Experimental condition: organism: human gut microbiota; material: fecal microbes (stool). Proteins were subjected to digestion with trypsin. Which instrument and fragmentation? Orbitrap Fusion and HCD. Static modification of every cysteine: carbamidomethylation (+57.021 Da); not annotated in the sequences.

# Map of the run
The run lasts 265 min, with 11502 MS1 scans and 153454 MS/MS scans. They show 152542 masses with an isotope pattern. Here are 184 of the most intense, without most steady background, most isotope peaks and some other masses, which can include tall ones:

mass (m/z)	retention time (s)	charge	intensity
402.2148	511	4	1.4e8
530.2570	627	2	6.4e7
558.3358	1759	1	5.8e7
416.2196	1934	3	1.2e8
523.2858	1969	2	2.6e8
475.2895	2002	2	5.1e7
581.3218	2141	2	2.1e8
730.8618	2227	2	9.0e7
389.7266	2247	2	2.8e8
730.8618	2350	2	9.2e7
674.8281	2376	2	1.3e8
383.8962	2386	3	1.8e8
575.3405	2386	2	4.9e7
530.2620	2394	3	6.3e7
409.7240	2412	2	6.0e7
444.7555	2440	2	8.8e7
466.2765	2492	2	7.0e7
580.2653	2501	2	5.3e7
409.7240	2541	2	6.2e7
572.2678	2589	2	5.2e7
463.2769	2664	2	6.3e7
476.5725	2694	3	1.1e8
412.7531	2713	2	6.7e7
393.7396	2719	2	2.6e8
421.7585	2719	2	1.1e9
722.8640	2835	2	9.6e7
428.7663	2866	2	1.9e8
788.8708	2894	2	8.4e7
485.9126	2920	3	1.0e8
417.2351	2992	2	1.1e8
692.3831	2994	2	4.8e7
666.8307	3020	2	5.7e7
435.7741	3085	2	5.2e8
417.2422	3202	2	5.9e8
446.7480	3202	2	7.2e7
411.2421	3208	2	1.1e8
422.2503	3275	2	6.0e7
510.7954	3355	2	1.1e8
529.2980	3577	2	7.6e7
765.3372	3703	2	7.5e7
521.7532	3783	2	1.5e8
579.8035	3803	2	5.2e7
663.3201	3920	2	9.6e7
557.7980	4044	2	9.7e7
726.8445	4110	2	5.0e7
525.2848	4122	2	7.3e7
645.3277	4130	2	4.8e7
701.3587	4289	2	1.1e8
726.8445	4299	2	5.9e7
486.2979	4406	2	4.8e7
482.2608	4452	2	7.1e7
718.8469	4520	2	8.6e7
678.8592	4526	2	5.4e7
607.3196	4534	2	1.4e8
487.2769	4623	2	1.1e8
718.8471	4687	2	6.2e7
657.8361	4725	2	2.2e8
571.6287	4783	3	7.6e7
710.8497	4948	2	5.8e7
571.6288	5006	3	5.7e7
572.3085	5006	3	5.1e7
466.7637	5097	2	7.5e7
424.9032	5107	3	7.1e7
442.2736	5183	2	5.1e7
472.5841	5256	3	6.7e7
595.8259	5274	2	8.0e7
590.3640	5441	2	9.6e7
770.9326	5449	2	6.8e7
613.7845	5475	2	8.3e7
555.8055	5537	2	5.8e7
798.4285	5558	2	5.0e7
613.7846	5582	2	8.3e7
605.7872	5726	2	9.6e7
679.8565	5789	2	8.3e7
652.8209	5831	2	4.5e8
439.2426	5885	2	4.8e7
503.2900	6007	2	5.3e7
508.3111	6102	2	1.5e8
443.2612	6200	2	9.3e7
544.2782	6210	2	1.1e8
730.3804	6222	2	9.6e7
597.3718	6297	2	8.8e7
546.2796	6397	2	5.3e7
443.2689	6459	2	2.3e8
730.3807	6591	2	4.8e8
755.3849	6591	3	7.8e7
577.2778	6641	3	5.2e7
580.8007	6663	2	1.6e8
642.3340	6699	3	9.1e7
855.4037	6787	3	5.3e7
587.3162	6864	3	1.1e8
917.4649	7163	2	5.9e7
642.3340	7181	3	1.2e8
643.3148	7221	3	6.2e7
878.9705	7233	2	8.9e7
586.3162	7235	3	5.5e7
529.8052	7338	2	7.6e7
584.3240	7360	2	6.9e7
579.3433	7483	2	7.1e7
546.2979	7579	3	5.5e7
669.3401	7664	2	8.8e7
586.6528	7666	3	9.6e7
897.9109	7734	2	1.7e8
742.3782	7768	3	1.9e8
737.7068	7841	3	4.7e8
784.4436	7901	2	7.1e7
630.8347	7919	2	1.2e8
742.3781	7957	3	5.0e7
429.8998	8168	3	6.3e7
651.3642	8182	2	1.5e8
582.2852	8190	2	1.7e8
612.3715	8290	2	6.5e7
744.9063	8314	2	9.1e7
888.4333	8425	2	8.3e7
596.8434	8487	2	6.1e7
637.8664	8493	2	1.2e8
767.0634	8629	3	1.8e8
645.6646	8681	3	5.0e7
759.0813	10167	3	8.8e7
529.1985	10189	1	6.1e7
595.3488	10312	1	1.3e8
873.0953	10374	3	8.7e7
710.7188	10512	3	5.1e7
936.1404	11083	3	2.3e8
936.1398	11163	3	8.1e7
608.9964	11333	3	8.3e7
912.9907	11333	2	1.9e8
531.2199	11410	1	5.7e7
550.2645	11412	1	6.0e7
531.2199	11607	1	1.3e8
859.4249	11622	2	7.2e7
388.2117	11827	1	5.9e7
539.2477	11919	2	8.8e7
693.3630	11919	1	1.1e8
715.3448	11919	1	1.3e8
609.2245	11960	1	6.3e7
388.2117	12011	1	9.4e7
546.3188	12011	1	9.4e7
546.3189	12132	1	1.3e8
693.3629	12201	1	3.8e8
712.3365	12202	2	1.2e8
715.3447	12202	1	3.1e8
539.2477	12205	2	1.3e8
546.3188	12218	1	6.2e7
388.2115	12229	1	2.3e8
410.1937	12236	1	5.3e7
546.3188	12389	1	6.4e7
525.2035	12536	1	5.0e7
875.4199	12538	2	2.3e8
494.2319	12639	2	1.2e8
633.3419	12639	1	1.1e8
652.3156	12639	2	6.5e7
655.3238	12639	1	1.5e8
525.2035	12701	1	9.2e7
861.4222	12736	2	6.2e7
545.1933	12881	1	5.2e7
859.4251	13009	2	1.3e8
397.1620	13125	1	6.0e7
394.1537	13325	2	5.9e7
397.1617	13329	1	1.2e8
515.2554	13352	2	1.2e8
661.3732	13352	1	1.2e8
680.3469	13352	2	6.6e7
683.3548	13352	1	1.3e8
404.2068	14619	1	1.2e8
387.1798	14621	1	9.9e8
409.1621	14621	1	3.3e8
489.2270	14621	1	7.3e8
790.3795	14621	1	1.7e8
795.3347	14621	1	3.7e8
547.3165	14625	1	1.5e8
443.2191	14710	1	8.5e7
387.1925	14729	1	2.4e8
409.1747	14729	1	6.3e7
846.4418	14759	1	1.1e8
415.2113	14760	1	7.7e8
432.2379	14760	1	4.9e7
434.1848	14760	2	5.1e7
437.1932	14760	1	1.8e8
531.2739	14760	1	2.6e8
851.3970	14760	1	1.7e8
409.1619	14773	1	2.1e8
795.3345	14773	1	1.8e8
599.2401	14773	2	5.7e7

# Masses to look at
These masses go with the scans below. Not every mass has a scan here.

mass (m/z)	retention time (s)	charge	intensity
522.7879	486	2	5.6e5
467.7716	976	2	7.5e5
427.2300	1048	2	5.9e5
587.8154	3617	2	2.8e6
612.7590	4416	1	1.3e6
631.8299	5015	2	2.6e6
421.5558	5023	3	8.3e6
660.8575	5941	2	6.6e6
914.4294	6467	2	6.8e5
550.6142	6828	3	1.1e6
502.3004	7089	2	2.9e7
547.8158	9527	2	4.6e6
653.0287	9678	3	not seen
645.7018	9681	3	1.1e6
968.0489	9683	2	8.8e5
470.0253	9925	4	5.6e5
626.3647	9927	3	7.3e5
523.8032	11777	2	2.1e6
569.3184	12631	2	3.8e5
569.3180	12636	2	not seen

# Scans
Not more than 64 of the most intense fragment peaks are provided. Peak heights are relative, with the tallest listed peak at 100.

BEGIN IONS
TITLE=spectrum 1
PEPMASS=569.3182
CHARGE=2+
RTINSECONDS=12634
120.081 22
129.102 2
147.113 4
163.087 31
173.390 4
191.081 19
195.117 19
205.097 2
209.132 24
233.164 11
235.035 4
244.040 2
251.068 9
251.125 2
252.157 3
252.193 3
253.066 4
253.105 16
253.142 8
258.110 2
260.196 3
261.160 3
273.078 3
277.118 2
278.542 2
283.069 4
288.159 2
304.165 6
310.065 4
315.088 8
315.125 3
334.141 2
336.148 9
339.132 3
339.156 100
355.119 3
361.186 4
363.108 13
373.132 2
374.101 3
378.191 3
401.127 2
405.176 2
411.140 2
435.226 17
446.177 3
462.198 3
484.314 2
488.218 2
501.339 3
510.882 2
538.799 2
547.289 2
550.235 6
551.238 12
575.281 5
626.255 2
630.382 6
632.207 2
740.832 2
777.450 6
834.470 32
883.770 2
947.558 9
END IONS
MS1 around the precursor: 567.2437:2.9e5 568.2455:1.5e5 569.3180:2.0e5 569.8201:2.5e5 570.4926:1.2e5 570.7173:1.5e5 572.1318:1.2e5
Sequence: [Carbamyl]-FLGFEQILK
Reliability: very likely, 90%
Matched peaks:
imm F 120.081
y1-H2O+ 129.102
y1+ 147.113
a1+ 163.087
b1+ 191.081
y2+ 260.196
b2+ 304.165
GFE internal 334.141
b3+ 361.186
FEQ internal 405.176
GFEQ internal 462.198
y4-NH3+ 484.314
y4+ 501.339
y5+ 630.382
y6+ 777.450
y7+ 834.470
y8+ 947.558

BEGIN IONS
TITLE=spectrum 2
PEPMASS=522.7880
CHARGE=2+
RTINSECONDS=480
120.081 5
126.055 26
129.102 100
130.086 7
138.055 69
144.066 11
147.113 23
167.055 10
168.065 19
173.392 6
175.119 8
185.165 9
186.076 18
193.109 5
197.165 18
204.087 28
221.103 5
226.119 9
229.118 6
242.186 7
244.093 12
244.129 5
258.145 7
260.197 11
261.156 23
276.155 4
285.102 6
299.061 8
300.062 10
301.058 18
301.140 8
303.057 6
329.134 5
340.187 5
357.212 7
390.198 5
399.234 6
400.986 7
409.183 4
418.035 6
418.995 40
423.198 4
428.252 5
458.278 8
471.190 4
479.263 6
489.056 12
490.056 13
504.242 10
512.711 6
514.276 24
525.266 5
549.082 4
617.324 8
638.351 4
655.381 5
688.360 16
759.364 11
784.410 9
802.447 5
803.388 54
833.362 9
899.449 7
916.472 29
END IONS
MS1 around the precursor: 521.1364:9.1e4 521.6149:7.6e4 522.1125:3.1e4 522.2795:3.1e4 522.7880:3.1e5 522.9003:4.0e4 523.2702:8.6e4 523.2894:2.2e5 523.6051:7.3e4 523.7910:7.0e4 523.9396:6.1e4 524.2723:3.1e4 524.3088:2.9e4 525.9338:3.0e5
Sequence: KIGIENNEK
Reliability: very likely, 95%
Matched peaks:
y1-H2O+ 129.102
y1-NH3+ 130.086
y1+ 147.113
b2+ 242.186
y2-H2O+ 258.145
y2+ 276.155
y3+ 390.198
y4+ 504.242
p-NH3++ 514.276
b6-NH3+ 638.351
b6+ 655.381
y7+ 803.388
y8-NH3+ 899.449
y8+ 916.472

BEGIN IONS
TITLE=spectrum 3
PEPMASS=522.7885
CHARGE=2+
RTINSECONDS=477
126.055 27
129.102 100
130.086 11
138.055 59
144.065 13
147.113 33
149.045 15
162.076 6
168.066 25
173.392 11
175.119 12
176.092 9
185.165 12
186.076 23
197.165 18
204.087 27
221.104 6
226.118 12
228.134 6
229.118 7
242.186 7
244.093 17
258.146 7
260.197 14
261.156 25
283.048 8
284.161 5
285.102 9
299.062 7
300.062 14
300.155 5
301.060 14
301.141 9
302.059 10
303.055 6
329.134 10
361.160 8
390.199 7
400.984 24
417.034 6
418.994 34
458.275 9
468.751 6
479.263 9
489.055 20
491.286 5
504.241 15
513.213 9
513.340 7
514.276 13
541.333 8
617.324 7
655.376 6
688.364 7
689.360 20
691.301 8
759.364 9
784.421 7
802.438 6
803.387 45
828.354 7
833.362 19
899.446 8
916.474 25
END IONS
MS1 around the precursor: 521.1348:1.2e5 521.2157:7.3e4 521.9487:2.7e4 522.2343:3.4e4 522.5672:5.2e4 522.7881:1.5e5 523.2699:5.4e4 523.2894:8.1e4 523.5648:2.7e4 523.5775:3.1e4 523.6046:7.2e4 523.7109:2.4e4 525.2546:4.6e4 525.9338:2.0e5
Same precursor as scan 2 and at about the same time. Recurring here: that scan's b2+, b6+, y1+, y3+, y4+, y7+ and y8+.
Sequence: KIGIENNEK
Reliability: near certain, 98%
Matched peaks:
y1-H2O+ 129.102
y1-NH3+ 130.086
y1+ 147.113
b2+ 242.186
y2-H2O+ 258.146
y3+ 390.199
y4+ 504.241
a5+ 513.340
p-NH3++ 514.276
b5+ 541.333
b6+ 655.376
y7+ 803.387
y8-NH3+ 899.446
y8+ 916.474

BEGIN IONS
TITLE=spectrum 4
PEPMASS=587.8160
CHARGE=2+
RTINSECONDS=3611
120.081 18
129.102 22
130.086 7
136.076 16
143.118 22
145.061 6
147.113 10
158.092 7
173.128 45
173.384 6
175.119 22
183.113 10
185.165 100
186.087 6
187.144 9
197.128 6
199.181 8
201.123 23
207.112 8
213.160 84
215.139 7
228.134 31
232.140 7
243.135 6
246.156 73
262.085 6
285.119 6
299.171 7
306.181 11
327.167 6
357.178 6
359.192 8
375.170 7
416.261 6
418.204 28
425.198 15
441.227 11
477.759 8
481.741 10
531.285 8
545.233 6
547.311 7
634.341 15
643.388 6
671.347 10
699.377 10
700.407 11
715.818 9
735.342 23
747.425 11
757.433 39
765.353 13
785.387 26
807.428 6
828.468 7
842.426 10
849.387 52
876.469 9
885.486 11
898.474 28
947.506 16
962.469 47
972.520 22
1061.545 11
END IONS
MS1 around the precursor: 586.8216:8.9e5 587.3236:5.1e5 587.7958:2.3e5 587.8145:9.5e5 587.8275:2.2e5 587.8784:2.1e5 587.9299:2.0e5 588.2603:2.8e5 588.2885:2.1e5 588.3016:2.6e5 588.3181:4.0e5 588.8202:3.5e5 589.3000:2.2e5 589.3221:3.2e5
Sequence: IVINM[Oxidation]GIGDAR
Reliability: near certain, 99%
Matched peaks:
y1-NH3+ 158.092
y1+ 175.119
a2+ 185.165
b2+ 213.160
IN internal 228.134
y2+ 246.156
NM[Oxidation] internal 262.085
IGDA internal 357.178
INM[Oxidation] internal 375.170
y4+ 418.204
y8++ 425.198
y9++ 481.741
y5+ 531.285
y7-CH4SO+ 671.347
y7+ 735.342
b7+ 757.433
y8-CH4SO+ 785.387
y8+ 849.387
y9-CH4SO+ 898.474
y9+ 962.469
y10+ 1061.545

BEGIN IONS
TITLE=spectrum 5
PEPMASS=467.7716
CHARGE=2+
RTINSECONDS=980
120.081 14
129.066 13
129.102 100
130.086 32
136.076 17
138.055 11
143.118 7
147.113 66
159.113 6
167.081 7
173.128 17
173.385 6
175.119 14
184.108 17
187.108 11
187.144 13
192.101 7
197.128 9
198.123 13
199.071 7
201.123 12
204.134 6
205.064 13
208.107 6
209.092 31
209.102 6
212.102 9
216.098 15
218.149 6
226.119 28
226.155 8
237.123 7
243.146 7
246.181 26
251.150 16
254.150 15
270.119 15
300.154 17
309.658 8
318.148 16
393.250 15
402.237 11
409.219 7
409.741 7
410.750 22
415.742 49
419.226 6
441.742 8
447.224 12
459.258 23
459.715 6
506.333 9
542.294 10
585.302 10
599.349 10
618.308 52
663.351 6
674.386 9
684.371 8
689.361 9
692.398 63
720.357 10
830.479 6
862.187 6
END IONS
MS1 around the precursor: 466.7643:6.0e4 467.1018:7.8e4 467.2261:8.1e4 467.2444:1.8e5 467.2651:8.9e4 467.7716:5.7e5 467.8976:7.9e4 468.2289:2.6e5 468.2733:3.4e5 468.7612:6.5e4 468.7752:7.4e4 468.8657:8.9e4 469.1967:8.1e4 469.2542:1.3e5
Sequence: NKGELFVK
Reliability: near certain, 99%
Matched peaks:
imm F 120.081
y1-H2O+ 129.102
y1-NH3+ 130.086
y1+ 147.113
b2-NH3+ 226.119
b2+ 243.146
y2+ 246.181
GEL internal 300.154
y3+ 393.250
y7-NH3++ 402.237
y7++ 410.750
GELF internal 447.224
p-NH3++ 459.258
y4+ 506.333
b5+ 542.294
y6-H2O+ 674.386
b6+ 689.361
y6+ 692.398

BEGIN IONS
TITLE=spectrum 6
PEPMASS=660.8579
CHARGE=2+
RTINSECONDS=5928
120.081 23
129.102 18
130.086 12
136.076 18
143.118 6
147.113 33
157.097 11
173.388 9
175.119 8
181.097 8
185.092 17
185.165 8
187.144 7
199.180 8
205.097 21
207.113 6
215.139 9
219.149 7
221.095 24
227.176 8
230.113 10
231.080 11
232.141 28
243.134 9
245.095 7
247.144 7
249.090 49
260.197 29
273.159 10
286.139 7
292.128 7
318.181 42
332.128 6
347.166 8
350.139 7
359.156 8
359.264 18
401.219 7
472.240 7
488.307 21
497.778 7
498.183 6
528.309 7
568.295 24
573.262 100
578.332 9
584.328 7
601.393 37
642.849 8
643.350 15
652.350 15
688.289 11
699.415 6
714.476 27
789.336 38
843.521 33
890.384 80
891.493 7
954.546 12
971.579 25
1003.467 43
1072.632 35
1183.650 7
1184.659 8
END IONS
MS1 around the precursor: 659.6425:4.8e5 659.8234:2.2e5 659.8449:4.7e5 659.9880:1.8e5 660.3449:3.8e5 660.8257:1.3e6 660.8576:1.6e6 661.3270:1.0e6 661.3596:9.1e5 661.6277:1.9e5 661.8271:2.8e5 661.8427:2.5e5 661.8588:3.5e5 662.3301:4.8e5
Sequence: M[Oxidation]TTQEIIEVIK
Reliability: near certain, 99%
Matched peaks:
y1-H2O+ 129.102
y1-NH3+ 130.086
y1+ 147.113
b2-CH4SO+ 185.092
a2+ 221.095
b2-H2O+ 231.080
b2+ 249.090
y2+ 260.197
b3-CH4SO+ 286.139
b3-H2O+ 332.128
b3+ 350.139
TQE internal 359.156
y3+ 359.264
TQEI internal 472.240
y4+ 488.307
y9-NH3++ 528.309
y10-H2O++ 578.332
y5+ 601.393
p-NH3++ 652.350
y6+ 714.476
y7+ 843.521
y8-NH3+ 954.546
y8+ 971.579
y9+ 1072.632

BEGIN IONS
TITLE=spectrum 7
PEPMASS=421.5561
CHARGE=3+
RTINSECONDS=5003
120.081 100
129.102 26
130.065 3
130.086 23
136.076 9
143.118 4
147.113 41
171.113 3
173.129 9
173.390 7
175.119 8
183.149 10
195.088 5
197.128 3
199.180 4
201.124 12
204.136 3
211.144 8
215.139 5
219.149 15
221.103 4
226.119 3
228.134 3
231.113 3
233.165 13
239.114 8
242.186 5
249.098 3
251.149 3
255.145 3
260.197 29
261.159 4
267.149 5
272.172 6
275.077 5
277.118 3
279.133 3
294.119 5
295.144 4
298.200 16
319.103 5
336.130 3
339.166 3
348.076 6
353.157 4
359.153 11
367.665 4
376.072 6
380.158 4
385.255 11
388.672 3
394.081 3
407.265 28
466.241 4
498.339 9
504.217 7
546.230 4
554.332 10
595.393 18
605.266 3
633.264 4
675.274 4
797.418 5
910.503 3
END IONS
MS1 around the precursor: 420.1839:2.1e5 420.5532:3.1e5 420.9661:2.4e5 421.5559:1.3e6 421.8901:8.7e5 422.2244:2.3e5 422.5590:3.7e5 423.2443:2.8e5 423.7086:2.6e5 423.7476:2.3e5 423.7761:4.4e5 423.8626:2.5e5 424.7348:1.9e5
Sequence: NTHINEFFLK
Reliability: near certain, 99%
Matched peaks:
imm F 120.081
y1-H2O+ 129.102
y1-NH3+ 130.086
y1+ 147.113
y3++ 204.136
TH-H2O internal 221.103
IN internal 228.134
FL-CO internal 233.165
TH internal 239.114
y2-H2O+ 242.186
HI internal 251.149
y2+ 260.197
FL internal 261.159
FF-CO internal 267.149
EF internal 277.118
FF internal 295.144
b3-NH3+ 336.130
b3+ 353.157
y3+ 407.265
b4+ 466.241
y4+ 554.332
y6+ 797.418
y7+ 910.503

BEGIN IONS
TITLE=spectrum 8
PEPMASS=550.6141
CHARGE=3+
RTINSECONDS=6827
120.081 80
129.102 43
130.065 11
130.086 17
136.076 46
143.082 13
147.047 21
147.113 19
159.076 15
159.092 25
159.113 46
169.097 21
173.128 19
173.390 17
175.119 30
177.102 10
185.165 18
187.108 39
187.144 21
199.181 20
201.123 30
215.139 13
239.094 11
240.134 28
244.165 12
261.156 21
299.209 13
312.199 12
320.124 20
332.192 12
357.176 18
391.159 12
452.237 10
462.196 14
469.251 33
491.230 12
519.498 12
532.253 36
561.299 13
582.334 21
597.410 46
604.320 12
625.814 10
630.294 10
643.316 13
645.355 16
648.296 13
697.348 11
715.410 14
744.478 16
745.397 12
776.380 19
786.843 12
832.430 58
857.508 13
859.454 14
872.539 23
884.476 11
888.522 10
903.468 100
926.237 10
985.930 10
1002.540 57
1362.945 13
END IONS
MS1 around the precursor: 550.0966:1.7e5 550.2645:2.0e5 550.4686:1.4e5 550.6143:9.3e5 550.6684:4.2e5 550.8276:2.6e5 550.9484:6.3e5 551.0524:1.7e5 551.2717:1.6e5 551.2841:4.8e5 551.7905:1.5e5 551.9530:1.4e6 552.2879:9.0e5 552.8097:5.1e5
Sequence: VSAADGFVASYIHAGGK
Reliability: near certain, 99%
Matched peaks:
imm F 120.081
y1-H2O+ 129.102
y1-NH3+ 130.086
imm Y 136.076
AA internal 143.082
y1+ 147.113
SA internal 159.076
a2+ 159.113
b2-H2O+ 169.097
b2+ 187.108
b3-H2O+ 240.134
y3+ 261.156
DGF internal 320.124
y4+ 332.192
ADGF internal 391.159
y9++ 452.237
y5+ 469.251
y6+ 582.334
b7+ 648.296
y7+ 745.397
y8+ 832.430
y9+ 903.468
y10+ 1002.540

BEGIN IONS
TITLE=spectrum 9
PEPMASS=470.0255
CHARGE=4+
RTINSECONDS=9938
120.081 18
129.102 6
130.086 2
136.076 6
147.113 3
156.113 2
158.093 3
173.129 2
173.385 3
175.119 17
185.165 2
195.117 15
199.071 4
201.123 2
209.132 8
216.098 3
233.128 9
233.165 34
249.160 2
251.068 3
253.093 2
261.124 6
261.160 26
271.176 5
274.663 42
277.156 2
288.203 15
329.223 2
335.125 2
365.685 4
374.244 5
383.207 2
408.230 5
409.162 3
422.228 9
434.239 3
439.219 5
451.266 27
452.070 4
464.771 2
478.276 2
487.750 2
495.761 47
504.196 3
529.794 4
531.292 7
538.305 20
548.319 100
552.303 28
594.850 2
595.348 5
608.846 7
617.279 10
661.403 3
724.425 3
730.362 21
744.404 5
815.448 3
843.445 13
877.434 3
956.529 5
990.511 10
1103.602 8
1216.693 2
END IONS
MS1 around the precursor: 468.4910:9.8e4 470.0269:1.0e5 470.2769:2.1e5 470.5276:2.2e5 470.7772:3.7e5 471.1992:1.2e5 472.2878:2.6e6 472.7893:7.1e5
Sequence: LFILNHHDLLIPYLR
Reliability: near certain, 99%
Matched peaks:
imm F 120.081
imm Y 136.076
y1-NH3+ 158.093
y1+ 175.119
PY-CO internal 233.128
a2+ 233.165
YL-CO internal 249.160
HD internal 253.093
PY internal 261.124
b2+ 261.160
y2-NH3+ 271.176
y4++ 274.663
YL internal 277.156
y2+ 288.203
b3+ 374.244
y3-NH3+ 434.239
y3+ 451.266
ILNH internal 478.276
b8++ 495.761
NHHD internal 504.196
y4-NH3+ 531.292
y4+ 548.319
b9++ 552.303
b10++ 608.846
y5+ 661.403
b8+ 990.511
b9+ 1103.602
b10+ 1216.693

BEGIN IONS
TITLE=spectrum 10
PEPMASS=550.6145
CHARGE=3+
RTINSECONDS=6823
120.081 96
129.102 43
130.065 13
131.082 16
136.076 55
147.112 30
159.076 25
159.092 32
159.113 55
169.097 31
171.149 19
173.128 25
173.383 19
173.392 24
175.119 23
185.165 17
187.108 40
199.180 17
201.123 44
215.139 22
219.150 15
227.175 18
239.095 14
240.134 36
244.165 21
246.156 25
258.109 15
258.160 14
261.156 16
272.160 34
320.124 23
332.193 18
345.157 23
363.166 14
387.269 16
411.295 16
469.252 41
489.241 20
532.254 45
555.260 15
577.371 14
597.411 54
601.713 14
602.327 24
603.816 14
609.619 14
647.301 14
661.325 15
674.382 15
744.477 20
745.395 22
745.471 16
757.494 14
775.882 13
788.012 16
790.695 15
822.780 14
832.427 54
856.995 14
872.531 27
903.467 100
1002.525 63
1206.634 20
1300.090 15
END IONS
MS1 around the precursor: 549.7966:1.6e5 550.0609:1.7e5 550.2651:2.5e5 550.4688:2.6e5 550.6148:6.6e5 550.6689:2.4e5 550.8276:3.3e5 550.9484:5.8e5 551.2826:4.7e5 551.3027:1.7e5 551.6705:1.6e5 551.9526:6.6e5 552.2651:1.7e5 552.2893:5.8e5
Same precursor as scan 8 and at about the same time. The peaks in common include that scan's y1+, y3+, y4+, y5+, y7+, y8+, y9+ and y10+.
Sequence: VSAADGFVASYIHAGGK
Reliability: near certain, 99%
Matched peaks:
imm F 120.081
y1-H2O+ 129.102
y3++ 131.082
imm Y 136.076
y1+ 147.112
SA internal 159.076
a2+ 159.113
b2-H2O+ 169.097
b2+ 187.108
b3-H2O+ 240.134
AAD internal 258.109
y3+ 261.156
DGF internal 320.124
y4+ 332.193
y5+ 469.252
y12++ 603.816
y13++ 661.325
y7+ 745.395
y16++ 775.882
y8+ 832.427
y9+ 903.467
y10+ 1002.525
y12+ 1206.634

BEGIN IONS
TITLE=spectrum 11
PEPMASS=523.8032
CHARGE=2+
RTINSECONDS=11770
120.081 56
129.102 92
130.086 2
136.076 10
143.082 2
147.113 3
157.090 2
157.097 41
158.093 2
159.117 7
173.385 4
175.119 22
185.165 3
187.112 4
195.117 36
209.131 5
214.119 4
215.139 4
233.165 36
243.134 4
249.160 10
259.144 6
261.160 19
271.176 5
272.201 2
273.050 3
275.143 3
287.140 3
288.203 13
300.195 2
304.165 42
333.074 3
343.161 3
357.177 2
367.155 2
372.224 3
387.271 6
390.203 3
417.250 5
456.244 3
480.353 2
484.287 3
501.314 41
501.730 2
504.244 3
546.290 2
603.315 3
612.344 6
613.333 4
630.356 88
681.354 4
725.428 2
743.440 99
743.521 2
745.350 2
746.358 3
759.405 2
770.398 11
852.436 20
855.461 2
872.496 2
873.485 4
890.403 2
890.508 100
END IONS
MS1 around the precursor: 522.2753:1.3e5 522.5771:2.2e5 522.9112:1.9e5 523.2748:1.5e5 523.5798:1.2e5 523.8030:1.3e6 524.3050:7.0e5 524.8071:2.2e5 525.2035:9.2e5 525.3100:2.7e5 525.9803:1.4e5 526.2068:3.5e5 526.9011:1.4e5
Sequence: [Carbamyl]-IFLENVIR
Reliability: very likely, 85%
Matched peaks:
imm F 120.081
a1+ 129.102
b1+ 157.097
y1-NH3+ 158.093
y1+ 175.119
NV internal 214.119
LE-CO internal 215.139
FL-CO internal 233.165
LE internal 243.134
FL internal 261.160
y2-NH3+ 271.176
y2+ 288.203
b2+ 304.165
ENV internal 343.161
LEN internal 357.177
y6++ 372.224
y3+ 387.271
FLE internal 390.203
b3+ 417.250
LENV internal 456.244
y4-NH3+ 484.287
y4+ 501.314
FLEN internal 504.244
b4+ 546.290
y5-H2O+ 612.344
y5-NH3+ 613.333
y5+ 630.356
y6-H2O+ 725.428
y6+ 743.440
b6+ 759.405
b7-NH3+ 855.461
b7+ 872.496
y7-NH3+ 873.485
y7+ 890.508

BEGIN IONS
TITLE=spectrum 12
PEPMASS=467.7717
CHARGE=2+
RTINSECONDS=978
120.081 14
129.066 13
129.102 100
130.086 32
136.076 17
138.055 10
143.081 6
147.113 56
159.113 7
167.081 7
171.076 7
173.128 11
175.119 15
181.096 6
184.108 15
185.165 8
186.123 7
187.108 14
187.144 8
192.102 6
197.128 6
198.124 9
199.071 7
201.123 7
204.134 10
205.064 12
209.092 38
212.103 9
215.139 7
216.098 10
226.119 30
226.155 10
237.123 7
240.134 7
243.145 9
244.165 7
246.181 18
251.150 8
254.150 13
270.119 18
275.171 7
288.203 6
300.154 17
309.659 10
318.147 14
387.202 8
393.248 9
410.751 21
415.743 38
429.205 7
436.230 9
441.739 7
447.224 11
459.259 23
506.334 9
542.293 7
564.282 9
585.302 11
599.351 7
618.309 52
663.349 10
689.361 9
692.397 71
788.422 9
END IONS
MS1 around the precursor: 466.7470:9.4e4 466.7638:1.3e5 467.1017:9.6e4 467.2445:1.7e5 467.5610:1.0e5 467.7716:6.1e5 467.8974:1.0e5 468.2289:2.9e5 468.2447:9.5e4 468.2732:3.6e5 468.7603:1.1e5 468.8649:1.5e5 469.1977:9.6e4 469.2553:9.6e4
The same precursor as scan 5 and at about the same time. Shared peaks include that scan's b5+, b6+, y1+, y2+, y3+, y4+, y6+ and y7++.
Sequence: NKGELFVK
Reliability: near certain, 99%
Matched peaks:
imm F 120.081
y1-H2O+ 129.102
y1-NH3+ 130.086
y1+ 147.113
b2-NH3+ 226.119
b2+ 243.145
y2+ 246.181
GEL internal 300.154
y3+ 393.248
y7++ 410.751
b4+ 429.205
GELF internal 447.224
p-NH3++ 459.259
y4+ 506.334
b5+ 542.293
b6+ 689.361
y6+ 692.397
b7+ 788.422

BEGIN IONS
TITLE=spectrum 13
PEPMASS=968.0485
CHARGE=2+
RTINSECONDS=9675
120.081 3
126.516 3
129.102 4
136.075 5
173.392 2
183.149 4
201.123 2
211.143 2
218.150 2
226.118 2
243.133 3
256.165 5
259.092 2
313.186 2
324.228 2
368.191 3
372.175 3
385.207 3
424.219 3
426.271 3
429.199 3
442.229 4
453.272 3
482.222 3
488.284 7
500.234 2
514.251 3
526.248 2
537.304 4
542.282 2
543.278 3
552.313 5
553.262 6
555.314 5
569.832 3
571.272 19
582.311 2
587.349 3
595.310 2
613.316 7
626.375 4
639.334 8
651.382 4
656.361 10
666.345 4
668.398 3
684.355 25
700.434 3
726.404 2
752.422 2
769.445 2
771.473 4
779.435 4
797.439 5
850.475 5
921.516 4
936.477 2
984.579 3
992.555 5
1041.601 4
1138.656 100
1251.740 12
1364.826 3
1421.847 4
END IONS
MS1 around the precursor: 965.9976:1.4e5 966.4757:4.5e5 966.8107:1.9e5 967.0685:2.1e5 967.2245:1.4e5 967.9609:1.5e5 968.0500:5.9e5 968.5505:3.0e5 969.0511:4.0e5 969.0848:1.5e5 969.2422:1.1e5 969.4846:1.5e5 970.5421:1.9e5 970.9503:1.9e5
Sequence: AAIEEGLLPGGGVALVQAAAK
Reliability: near certain, 99%
Matched peaks:
y1-H2O+ 129.102
LP-CO internal 183.149
y2-NH3+ 201.123
LP internal 211.143
y2+ 218.150
IE internal 243.133
b3+ 256.165
EE internal 259.092
LLP internal 324.228
PGGGV internal 368.191
IEE internal 372.175
b4+ 385.207
IEEG internal 429.199
y5+ 488.284
b5+ 514.251
a6+ 543.278
b6-H2O+ 553.262
y13++ 569.832
b6+ 571.272
y6+ 587.349
y14++ 626.375
a7+ 656.361
b7-H2O+ 666.345
b7+ 684.355
y7+ 700.434
a8+ 769.445
y8+ 771.473
b8-H2O+ 779.435
b8+ 797.439
y11+ 984.579
y12+ 1041.601
y13+ 1138.656
y14+ 1251.740
y15+ 1364.826
y16+ 1421.847

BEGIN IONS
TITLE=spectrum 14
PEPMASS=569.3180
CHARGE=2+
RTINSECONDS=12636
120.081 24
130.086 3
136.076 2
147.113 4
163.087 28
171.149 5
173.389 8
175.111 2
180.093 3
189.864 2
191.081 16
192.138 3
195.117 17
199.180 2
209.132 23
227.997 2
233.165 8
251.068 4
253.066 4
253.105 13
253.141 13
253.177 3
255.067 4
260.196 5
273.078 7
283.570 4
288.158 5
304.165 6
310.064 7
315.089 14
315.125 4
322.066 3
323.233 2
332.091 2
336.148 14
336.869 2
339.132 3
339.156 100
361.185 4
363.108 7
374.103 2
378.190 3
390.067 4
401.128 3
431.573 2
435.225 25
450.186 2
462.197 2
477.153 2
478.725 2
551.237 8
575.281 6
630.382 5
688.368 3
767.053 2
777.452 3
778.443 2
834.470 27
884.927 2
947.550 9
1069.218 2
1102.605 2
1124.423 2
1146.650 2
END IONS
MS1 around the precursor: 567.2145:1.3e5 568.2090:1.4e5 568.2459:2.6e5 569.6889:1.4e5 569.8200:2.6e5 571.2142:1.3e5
The same precursor as scan 1 and at about the same time. Shared peaks include scan 1's b2+, b3+, y1+, y2+, y5+, y6+, y7+ and y8+.
Sequence: [Carbamyl]-FLGFEQILK
Reliability: very likely, 90%
Matched peaks:
imm F 120.081
y1-NH3+ 130.086
y1+ 147.113
a1+ 163.087
b1+ 191.081
y2+ 260.196
b2+ 304.165
b3+ 361.185
GFEQ internal 462.197
y5+ 630.382
y6+ 777.452
y7+ 834.470
y8+ 947.550

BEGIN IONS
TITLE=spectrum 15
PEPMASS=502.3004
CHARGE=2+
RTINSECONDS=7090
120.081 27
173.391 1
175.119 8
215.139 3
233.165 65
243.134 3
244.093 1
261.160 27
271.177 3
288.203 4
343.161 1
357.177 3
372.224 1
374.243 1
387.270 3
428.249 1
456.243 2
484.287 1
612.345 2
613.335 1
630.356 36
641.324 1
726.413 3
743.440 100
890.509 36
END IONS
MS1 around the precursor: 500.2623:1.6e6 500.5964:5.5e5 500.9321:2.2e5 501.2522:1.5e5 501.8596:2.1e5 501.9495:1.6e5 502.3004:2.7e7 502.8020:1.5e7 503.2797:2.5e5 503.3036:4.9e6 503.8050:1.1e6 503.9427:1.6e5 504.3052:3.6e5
Compared with scan 11, the neutral mass is about 43.01 Da lighter. Shared peaks include scan 11's y1+, y2+, y3+, y5+, y6+, y6++ and y7+. Shifted by that mass: that scan's b2+ to 261.160, b3+ to 374.243.
Sequence: IFLENVIR
Reliability: very likely, 90%
Matched peaks:
imm F 120.081
y1+ 175.119
LE-CO internal 215.139
a2+ 233.165
LE internal 243.134
EN internal 244.093
b2+ 261.160
y2-NH3+ 271.177
y2+ 288.203
ENV internal 343.161
LEN internal 357.177
y6++ 372.224
b3+ 374.243
y3+ 387.270
LENV internal 456.243
y4-NH3+ 484.287
y5-H2O+ 612.345
y5-NH3+ 613.335
y5+ 630.356
y6-NH3+ 726.413
y6+ 743.440
y7+ 890.509

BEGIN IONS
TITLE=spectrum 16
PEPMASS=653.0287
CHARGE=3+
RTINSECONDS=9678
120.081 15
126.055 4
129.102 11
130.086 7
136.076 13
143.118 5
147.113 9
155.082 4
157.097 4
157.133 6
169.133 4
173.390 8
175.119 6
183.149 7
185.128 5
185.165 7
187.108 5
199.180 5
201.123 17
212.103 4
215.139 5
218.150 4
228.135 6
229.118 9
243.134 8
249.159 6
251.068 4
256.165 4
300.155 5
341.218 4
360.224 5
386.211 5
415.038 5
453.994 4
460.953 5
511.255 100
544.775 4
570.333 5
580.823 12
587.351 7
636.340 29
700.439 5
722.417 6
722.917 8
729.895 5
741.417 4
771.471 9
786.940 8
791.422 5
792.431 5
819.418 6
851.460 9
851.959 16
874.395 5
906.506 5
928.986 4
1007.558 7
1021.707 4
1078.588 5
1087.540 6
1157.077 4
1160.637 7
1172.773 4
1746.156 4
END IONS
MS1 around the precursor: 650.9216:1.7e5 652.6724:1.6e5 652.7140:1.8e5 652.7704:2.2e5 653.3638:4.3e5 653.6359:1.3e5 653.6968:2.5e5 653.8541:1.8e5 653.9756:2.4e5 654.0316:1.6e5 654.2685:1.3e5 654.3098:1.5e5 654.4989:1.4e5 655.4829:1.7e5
Sequence: no reliable match

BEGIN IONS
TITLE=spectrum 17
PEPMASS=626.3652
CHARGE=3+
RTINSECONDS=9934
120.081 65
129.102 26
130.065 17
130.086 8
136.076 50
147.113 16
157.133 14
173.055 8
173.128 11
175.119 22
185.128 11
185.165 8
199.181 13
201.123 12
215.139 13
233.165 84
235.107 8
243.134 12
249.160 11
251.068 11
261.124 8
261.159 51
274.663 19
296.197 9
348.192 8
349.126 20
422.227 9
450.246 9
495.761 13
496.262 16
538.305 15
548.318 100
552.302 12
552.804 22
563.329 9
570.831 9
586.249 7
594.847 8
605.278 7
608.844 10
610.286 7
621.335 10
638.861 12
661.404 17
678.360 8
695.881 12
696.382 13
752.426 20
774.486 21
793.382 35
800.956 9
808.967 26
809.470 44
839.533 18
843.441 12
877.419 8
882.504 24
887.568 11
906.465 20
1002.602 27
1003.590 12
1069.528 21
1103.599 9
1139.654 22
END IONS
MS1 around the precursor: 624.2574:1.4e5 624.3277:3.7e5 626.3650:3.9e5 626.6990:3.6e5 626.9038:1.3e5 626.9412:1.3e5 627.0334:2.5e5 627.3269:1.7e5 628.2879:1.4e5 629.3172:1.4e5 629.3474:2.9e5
The same neutral mass as scan 9, in a different charge state and at about the same time. Recurring here: that scan's b8++, b9+, b9++, b10++, y1+, y4+, y4++ and y5+.
Sequence: LFILNHHDLLIPYLR
Reliability: near certain, 99%
Matched peaks:
imm F 120.081
imm Y 136.076
y1+ 175.119
a2+ 233.165
PY internal 261.124
b2+ 261.159
y4++ 274.663
b8++ 495.761
b8++ 13C 496.262
y4+ 548.318
b9++ 552.302
b10++ 608.844
y10++ 638.861
y5+ 661.404
y11++ 695.881
y11++ 13C 696.382
y12++ 752.426
y6+ 774.486
y13++ 808.967
y13++ 13C 809.470
y14++ 882.504
y7+ 887.568
y8+ 1002.602
b9+ 1103.599
y9+ 1139.654

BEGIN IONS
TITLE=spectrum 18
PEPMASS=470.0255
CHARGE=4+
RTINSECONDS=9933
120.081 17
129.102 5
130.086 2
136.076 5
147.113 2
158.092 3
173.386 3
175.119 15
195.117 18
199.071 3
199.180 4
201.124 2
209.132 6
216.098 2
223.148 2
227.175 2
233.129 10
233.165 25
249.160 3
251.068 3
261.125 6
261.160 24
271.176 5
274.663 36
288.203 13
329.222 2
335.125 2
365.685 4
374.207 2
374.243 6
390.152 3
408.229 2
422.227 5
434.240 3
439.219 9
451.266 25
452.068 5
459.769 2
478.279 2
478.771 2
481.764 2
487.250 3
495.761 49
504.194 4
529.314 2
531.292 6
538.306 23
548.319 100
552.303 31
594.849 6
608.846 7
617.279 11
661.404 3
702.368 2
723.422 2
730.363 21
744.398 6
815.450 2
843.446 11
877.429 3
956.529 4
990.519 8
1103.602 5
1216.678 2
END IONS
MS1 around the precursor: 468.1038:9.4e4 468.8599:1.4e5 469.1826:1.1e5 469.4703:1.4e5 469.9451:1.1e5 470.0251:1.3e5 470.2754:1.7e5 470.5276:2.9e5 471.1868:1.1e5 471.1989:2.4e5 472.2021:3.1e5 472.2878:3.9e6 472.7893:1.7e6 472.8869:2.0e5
The same precursor as scan 9 and at about the same time. Shared peaks include that scan's b10+, b10++, y1+, y2+, y3+, y4+, y4++ and y5+.
Sequence: LFILNHHDLLIPYLR
Reliability: near certain, 99%
Matched peaks:
imm F 120.081
imm Y 136.076
y1-NH3+ 158.092
y1+ 175.119
IL-CO internal 199.180
IL internal 227.175
PY-CO internal 233.129
a2+ 233.165
PY internal 261.125
b2+ 261.160
y2-NH3+ 271.176
y4++ 274.663
y2+ 288.203
IPY internal 374.207
b3+ 374.243
HHD internal 390.152
y3-NH3+ 434.240
y3+ 451.266
ILNH internal 478.279
b8-NH3++ 487.250
b8++ 495.761
NHHD internal 504.194
y4-NH3+ 531.292
y4+ 548.319
b9++ 552.303
b10++ 608.846
y5+ 661.404
b8+ 990.519
b9+ 1103.602
b10+ 1216.678

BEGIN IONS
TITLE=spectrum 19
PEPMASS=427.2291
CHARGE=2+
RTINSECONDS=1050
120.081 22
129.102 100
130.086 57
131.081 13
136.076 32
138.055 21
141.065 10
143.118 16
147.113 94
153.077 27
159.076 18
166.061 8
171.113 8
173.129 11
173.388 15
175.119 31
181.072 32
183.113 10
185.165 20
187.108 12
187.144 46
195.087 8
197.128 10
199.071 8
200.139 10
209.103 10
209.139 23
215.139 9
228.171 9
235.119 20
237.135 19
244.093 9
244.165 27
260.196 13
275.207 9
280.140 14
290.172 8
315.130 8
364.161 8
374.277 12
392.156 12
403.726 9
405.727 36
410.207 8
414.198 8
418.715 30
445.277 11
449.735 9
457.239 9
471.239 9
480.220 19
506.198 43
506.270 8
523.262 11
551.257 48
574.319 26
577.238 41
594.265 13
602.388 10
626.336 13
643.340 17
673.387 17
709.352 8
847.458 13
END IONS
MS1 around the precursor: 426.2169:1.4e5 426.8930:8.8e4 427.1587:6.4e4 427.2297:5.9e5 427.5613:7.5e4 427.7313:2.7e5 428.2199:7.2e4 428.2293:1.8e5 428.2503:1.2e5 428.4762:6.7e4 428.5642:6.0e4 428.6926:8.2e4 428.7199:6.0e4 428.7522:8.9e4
Sequence: [Carbamyl]-HVENALK
Reliability: very likely, 90%
Matched peaks:
y1-H2O+ 129.102
y1-NH3+ 130.086
y1+ 147.113
a1+ 153.077
b1+ 181.072
y2+ 260.196
b2+ 280.140
ENA internal 315.130
VENA internal 414.198
p-NH3++ 418.715
y4+ 445.277
b4-NH3+ 506.198
y5+ 574.319
b5-NH3+ 577.238
b5+ 594.265
y6+ 673.387

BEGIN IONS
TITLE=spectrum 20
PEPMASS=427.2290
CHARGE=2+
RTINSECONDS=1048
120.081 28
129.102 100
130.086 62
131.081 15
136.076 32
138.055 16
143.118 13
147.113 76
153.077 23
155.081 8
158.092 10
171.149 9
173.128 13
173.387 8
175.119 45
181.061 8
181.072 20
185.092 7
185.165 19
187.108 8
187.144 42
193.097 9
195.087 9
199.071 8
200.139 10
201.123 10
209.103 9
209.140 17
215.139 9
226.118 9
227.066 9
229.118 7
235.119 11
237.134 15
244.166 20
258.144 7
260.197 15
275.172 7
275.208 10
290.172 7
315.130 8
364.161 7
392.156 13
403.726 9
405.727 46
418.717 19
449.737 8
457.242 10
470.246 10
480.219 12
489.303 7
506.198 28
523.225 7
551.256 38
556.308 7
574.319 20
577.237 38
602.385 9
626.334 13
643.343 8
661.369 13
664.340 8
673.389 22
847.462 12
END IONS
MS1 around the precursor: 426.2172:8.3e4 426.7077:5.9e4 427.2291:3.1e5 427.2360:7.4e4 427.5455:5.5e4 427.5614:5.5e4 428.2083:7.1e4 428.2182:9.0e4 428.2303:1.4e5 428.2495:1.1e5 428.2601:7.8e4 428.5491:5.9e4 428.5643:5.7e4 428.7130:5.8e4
Same precursor as scan 19 and at about the same time. Shared peaks include scan 19's b1+, y1+, y2+, y5+ and y6+.
Sequence: [Carbamyl]-HVENALK
Reliability: very likely, 90%
Matched peaks:
y1-H2O+ 129.102
y1-NH3+ 130.086
y1+ 147.113
a1+ 153.077
b1+ 181.072
y2+ 260.197
ENA internal 315.130
p-NH3++ 418.717
b4-NH3+ 506.198
b4+ 523.225
y5-H2O+ 556.308
y5+ 574.319
b5-NH3+ 577.237
y6+ 673.389

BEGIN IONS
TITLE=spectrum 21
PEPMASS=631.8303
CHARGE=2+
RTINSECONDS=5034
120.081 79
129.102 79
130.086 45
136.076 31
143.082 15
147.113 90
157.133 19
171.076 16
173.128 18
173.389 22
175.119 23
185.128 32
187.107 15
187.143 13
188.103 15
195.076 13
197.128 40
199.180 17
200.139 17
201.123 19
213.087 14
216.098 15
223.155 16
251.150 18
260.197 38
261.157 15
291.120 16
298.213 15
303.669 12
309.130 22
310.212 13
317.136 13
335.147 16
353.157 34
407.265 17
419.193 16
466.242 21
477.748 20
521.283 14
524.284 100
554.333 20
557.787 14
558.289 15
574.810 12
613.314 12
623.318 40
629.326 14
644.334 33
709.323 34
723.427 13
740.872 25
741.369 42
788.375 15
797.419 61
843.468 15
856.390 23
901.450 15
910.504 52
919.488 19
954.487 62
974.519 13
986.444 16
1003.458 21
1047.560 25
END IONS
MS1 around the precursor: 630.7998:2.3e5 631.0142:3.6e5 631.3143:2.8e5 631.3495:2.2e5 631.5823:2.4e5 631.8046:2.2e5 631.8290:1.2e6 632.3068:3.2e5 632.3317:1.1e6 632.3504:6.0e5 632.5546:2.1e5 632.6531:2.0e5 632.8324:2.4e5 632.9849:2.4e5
The same neutral mass as scan 7, in a different charge state. Recurring here: scan 7's b3+, b4+, y1+, y2+, y3+, y4+, y6+ and y7+.
Sequence: NTHINEFFLK
Reliability: near certain, 99%
Matched peaks:
imm F 120.081
y1-H2O+ 129.102
y1-NH3+ 130.086
y1+ 147.113
a2+ 188.103
b2+ 216.098
HI-CO internal 223.155
HI internal 251.150
y2+ 260.197
b3-H2O+ 335.147
b3+ 353.157
y3+ 407.265
b4+ 466.242
y8++ 524.284
y4+ 554.333
y9++ 574.810
p-NH3++ 623.318
b6+ 709.323
y6+ 797.419
b7+ 856.390
y7+ 910.504
b8-NH3+ 986.444
b8+ 1003.458
y8+ 1047.560

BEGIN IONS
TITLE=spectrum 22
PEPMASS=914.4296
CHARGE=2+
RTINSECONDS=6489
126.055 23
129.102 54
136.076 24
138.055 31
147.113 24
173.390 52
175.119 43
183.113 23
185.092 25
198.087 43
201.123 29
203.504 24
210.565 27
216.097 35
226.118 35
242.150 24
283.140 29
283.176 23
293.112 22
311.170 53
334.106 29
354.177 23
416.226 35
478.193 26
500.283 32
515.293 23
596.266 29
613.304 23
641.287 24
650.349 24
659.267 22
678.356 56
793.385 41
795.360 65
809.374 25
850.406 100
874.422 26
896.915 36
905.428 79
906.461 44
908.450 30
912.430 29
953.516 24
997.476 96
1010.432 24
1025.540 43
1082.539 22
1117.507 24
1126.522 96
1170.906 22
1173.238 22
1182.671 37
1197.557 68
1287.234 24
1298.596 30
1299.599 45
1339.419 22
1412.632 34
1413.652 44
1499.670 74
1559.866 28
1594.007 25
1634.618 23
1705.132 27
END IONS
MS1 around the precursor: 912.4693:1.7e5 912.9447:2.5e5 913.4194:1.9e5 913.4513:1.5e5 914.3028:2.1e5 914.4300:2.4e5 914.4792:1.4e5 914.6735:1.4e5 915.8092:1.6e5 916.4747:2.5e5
Sequence: QSISNTAEFGDYVSGPR
Reliability: near certain, 99%
Matched peaks:
imm Y 136.076
y1+ 175.119
SI-H2O internal 183.113
b2-H2O+ 198.087
SI internal 201.123
b2+ 216.097
b3-H2O+ 311.170
y4+ 416.226
y5+ 515.293
b6-H2O+ 613.304
y12-NH3++ 641.287
y6+ 678.356
y7+ 793.385
y8+ 850.406
p-H2O++ 905.428
y9+ 997.476
y10+ 1126.522
y11+ 1197.557
y12+ 1298.596
y12+ 13C 1299.599
b13+ 1412.632
b14+ 1499.670

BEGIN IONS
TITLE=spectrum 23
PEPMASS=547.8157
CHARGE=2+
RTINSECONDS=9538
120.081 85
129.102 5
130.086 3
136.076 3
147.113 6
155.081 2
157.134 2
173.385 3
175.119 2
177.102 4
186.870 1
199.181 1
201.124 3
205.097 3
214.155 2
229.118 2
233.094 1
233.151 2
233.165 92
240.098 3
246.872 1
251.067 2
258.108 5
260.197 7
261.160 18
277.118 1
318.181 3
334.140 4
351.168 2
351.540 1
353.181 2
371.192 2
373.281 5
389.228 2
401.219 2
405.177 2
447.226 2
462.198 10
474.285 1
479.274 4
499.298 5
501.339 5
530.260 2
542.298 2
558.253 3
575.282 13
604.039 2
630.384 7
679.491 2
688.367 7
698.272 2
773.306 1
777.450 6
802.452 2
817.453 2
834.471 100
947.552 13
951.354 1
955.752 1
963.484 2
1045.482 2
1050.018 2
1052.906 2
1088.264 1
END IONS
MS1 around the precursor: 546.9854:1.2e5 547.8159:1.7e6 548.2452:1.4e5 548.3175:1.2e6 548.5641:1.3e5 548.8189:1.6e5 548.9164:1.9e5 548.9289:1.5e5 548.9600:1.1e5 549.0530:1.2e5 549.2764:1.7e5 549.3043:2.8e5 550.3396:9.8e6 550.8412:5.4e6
Compared with scan 14, the neutral mass is about 43.00 Da lighter. The peaks in common include that scan's y1+, y2+, y5+, y6+, y7+ and y8+. Moved by the same mass: scan 14's b2+ to 261.160, b3+ to 318.181.
Sequence: FLGFEQILK
Reliability: near certain, 99%
Matched peaks:
imm F 120.081
y1-H2O+ 129.102
y1-NH3+ 130.086
y1+ 147.113
GF-CO internal 177.102
GF internal 205.097
a2+ 233.165
EQ-H2O internal 240.098
EQ internal 258.108
y2+ 260.197
b2+ 261.160
FE internal 277.118
b3+ 318.181
GFE internal 334.140
EQI-H2O internal 353.181
EQI internal 371.192
y3+ 373.281
y6++ 389.228
FEQ internal 405.177
LGFE internal 447.226
GFEQ internal 462.198
y8++ 474.285
y4+ 501.339
y5+ 630.384
y6+ 777.450
y7-NH3+ 817.453
y7+ 834.471
y8+ 947.552

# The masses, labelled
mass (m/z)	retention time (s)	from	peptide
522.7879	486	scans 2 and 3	KIGIENNEK
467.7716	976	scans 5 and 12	NKGELFVK
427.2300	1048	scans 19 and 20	[Carbamyl]-HVENALK
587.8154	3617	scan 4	IVINM[Oxidation]GIGDAR
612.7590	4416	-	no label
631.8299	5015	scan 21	NTHINEFFLK
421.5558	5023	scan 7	NTHINEFFLK
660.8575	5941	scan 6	M[Oxidation]TTQEIIEVIK
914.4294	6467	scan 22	QSISNTAEFGDYVSGPR
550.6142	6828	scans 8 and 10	VSAADGFVASYIHAGGK
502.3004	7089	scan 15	IFLENVIR
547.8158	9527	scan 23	FLGFEQILK
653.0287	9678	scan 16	no label
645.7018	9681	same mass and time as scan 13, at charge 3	AAIEEGLLPGGGVALVQAAAK
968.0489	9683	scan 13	AAIEEGLLPGGGVALVQAAAK
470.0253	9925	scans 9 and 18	LFILNHHDLLIPYLR
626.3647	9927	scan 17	LFILNHHDLLIPYLR
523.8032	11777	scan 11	[Carbamyl]-IFLENVIR
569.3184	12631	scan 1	[Carbamyl]-FLGFEQILK
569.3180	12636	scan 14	[Carbamyl]-FLGFEQILK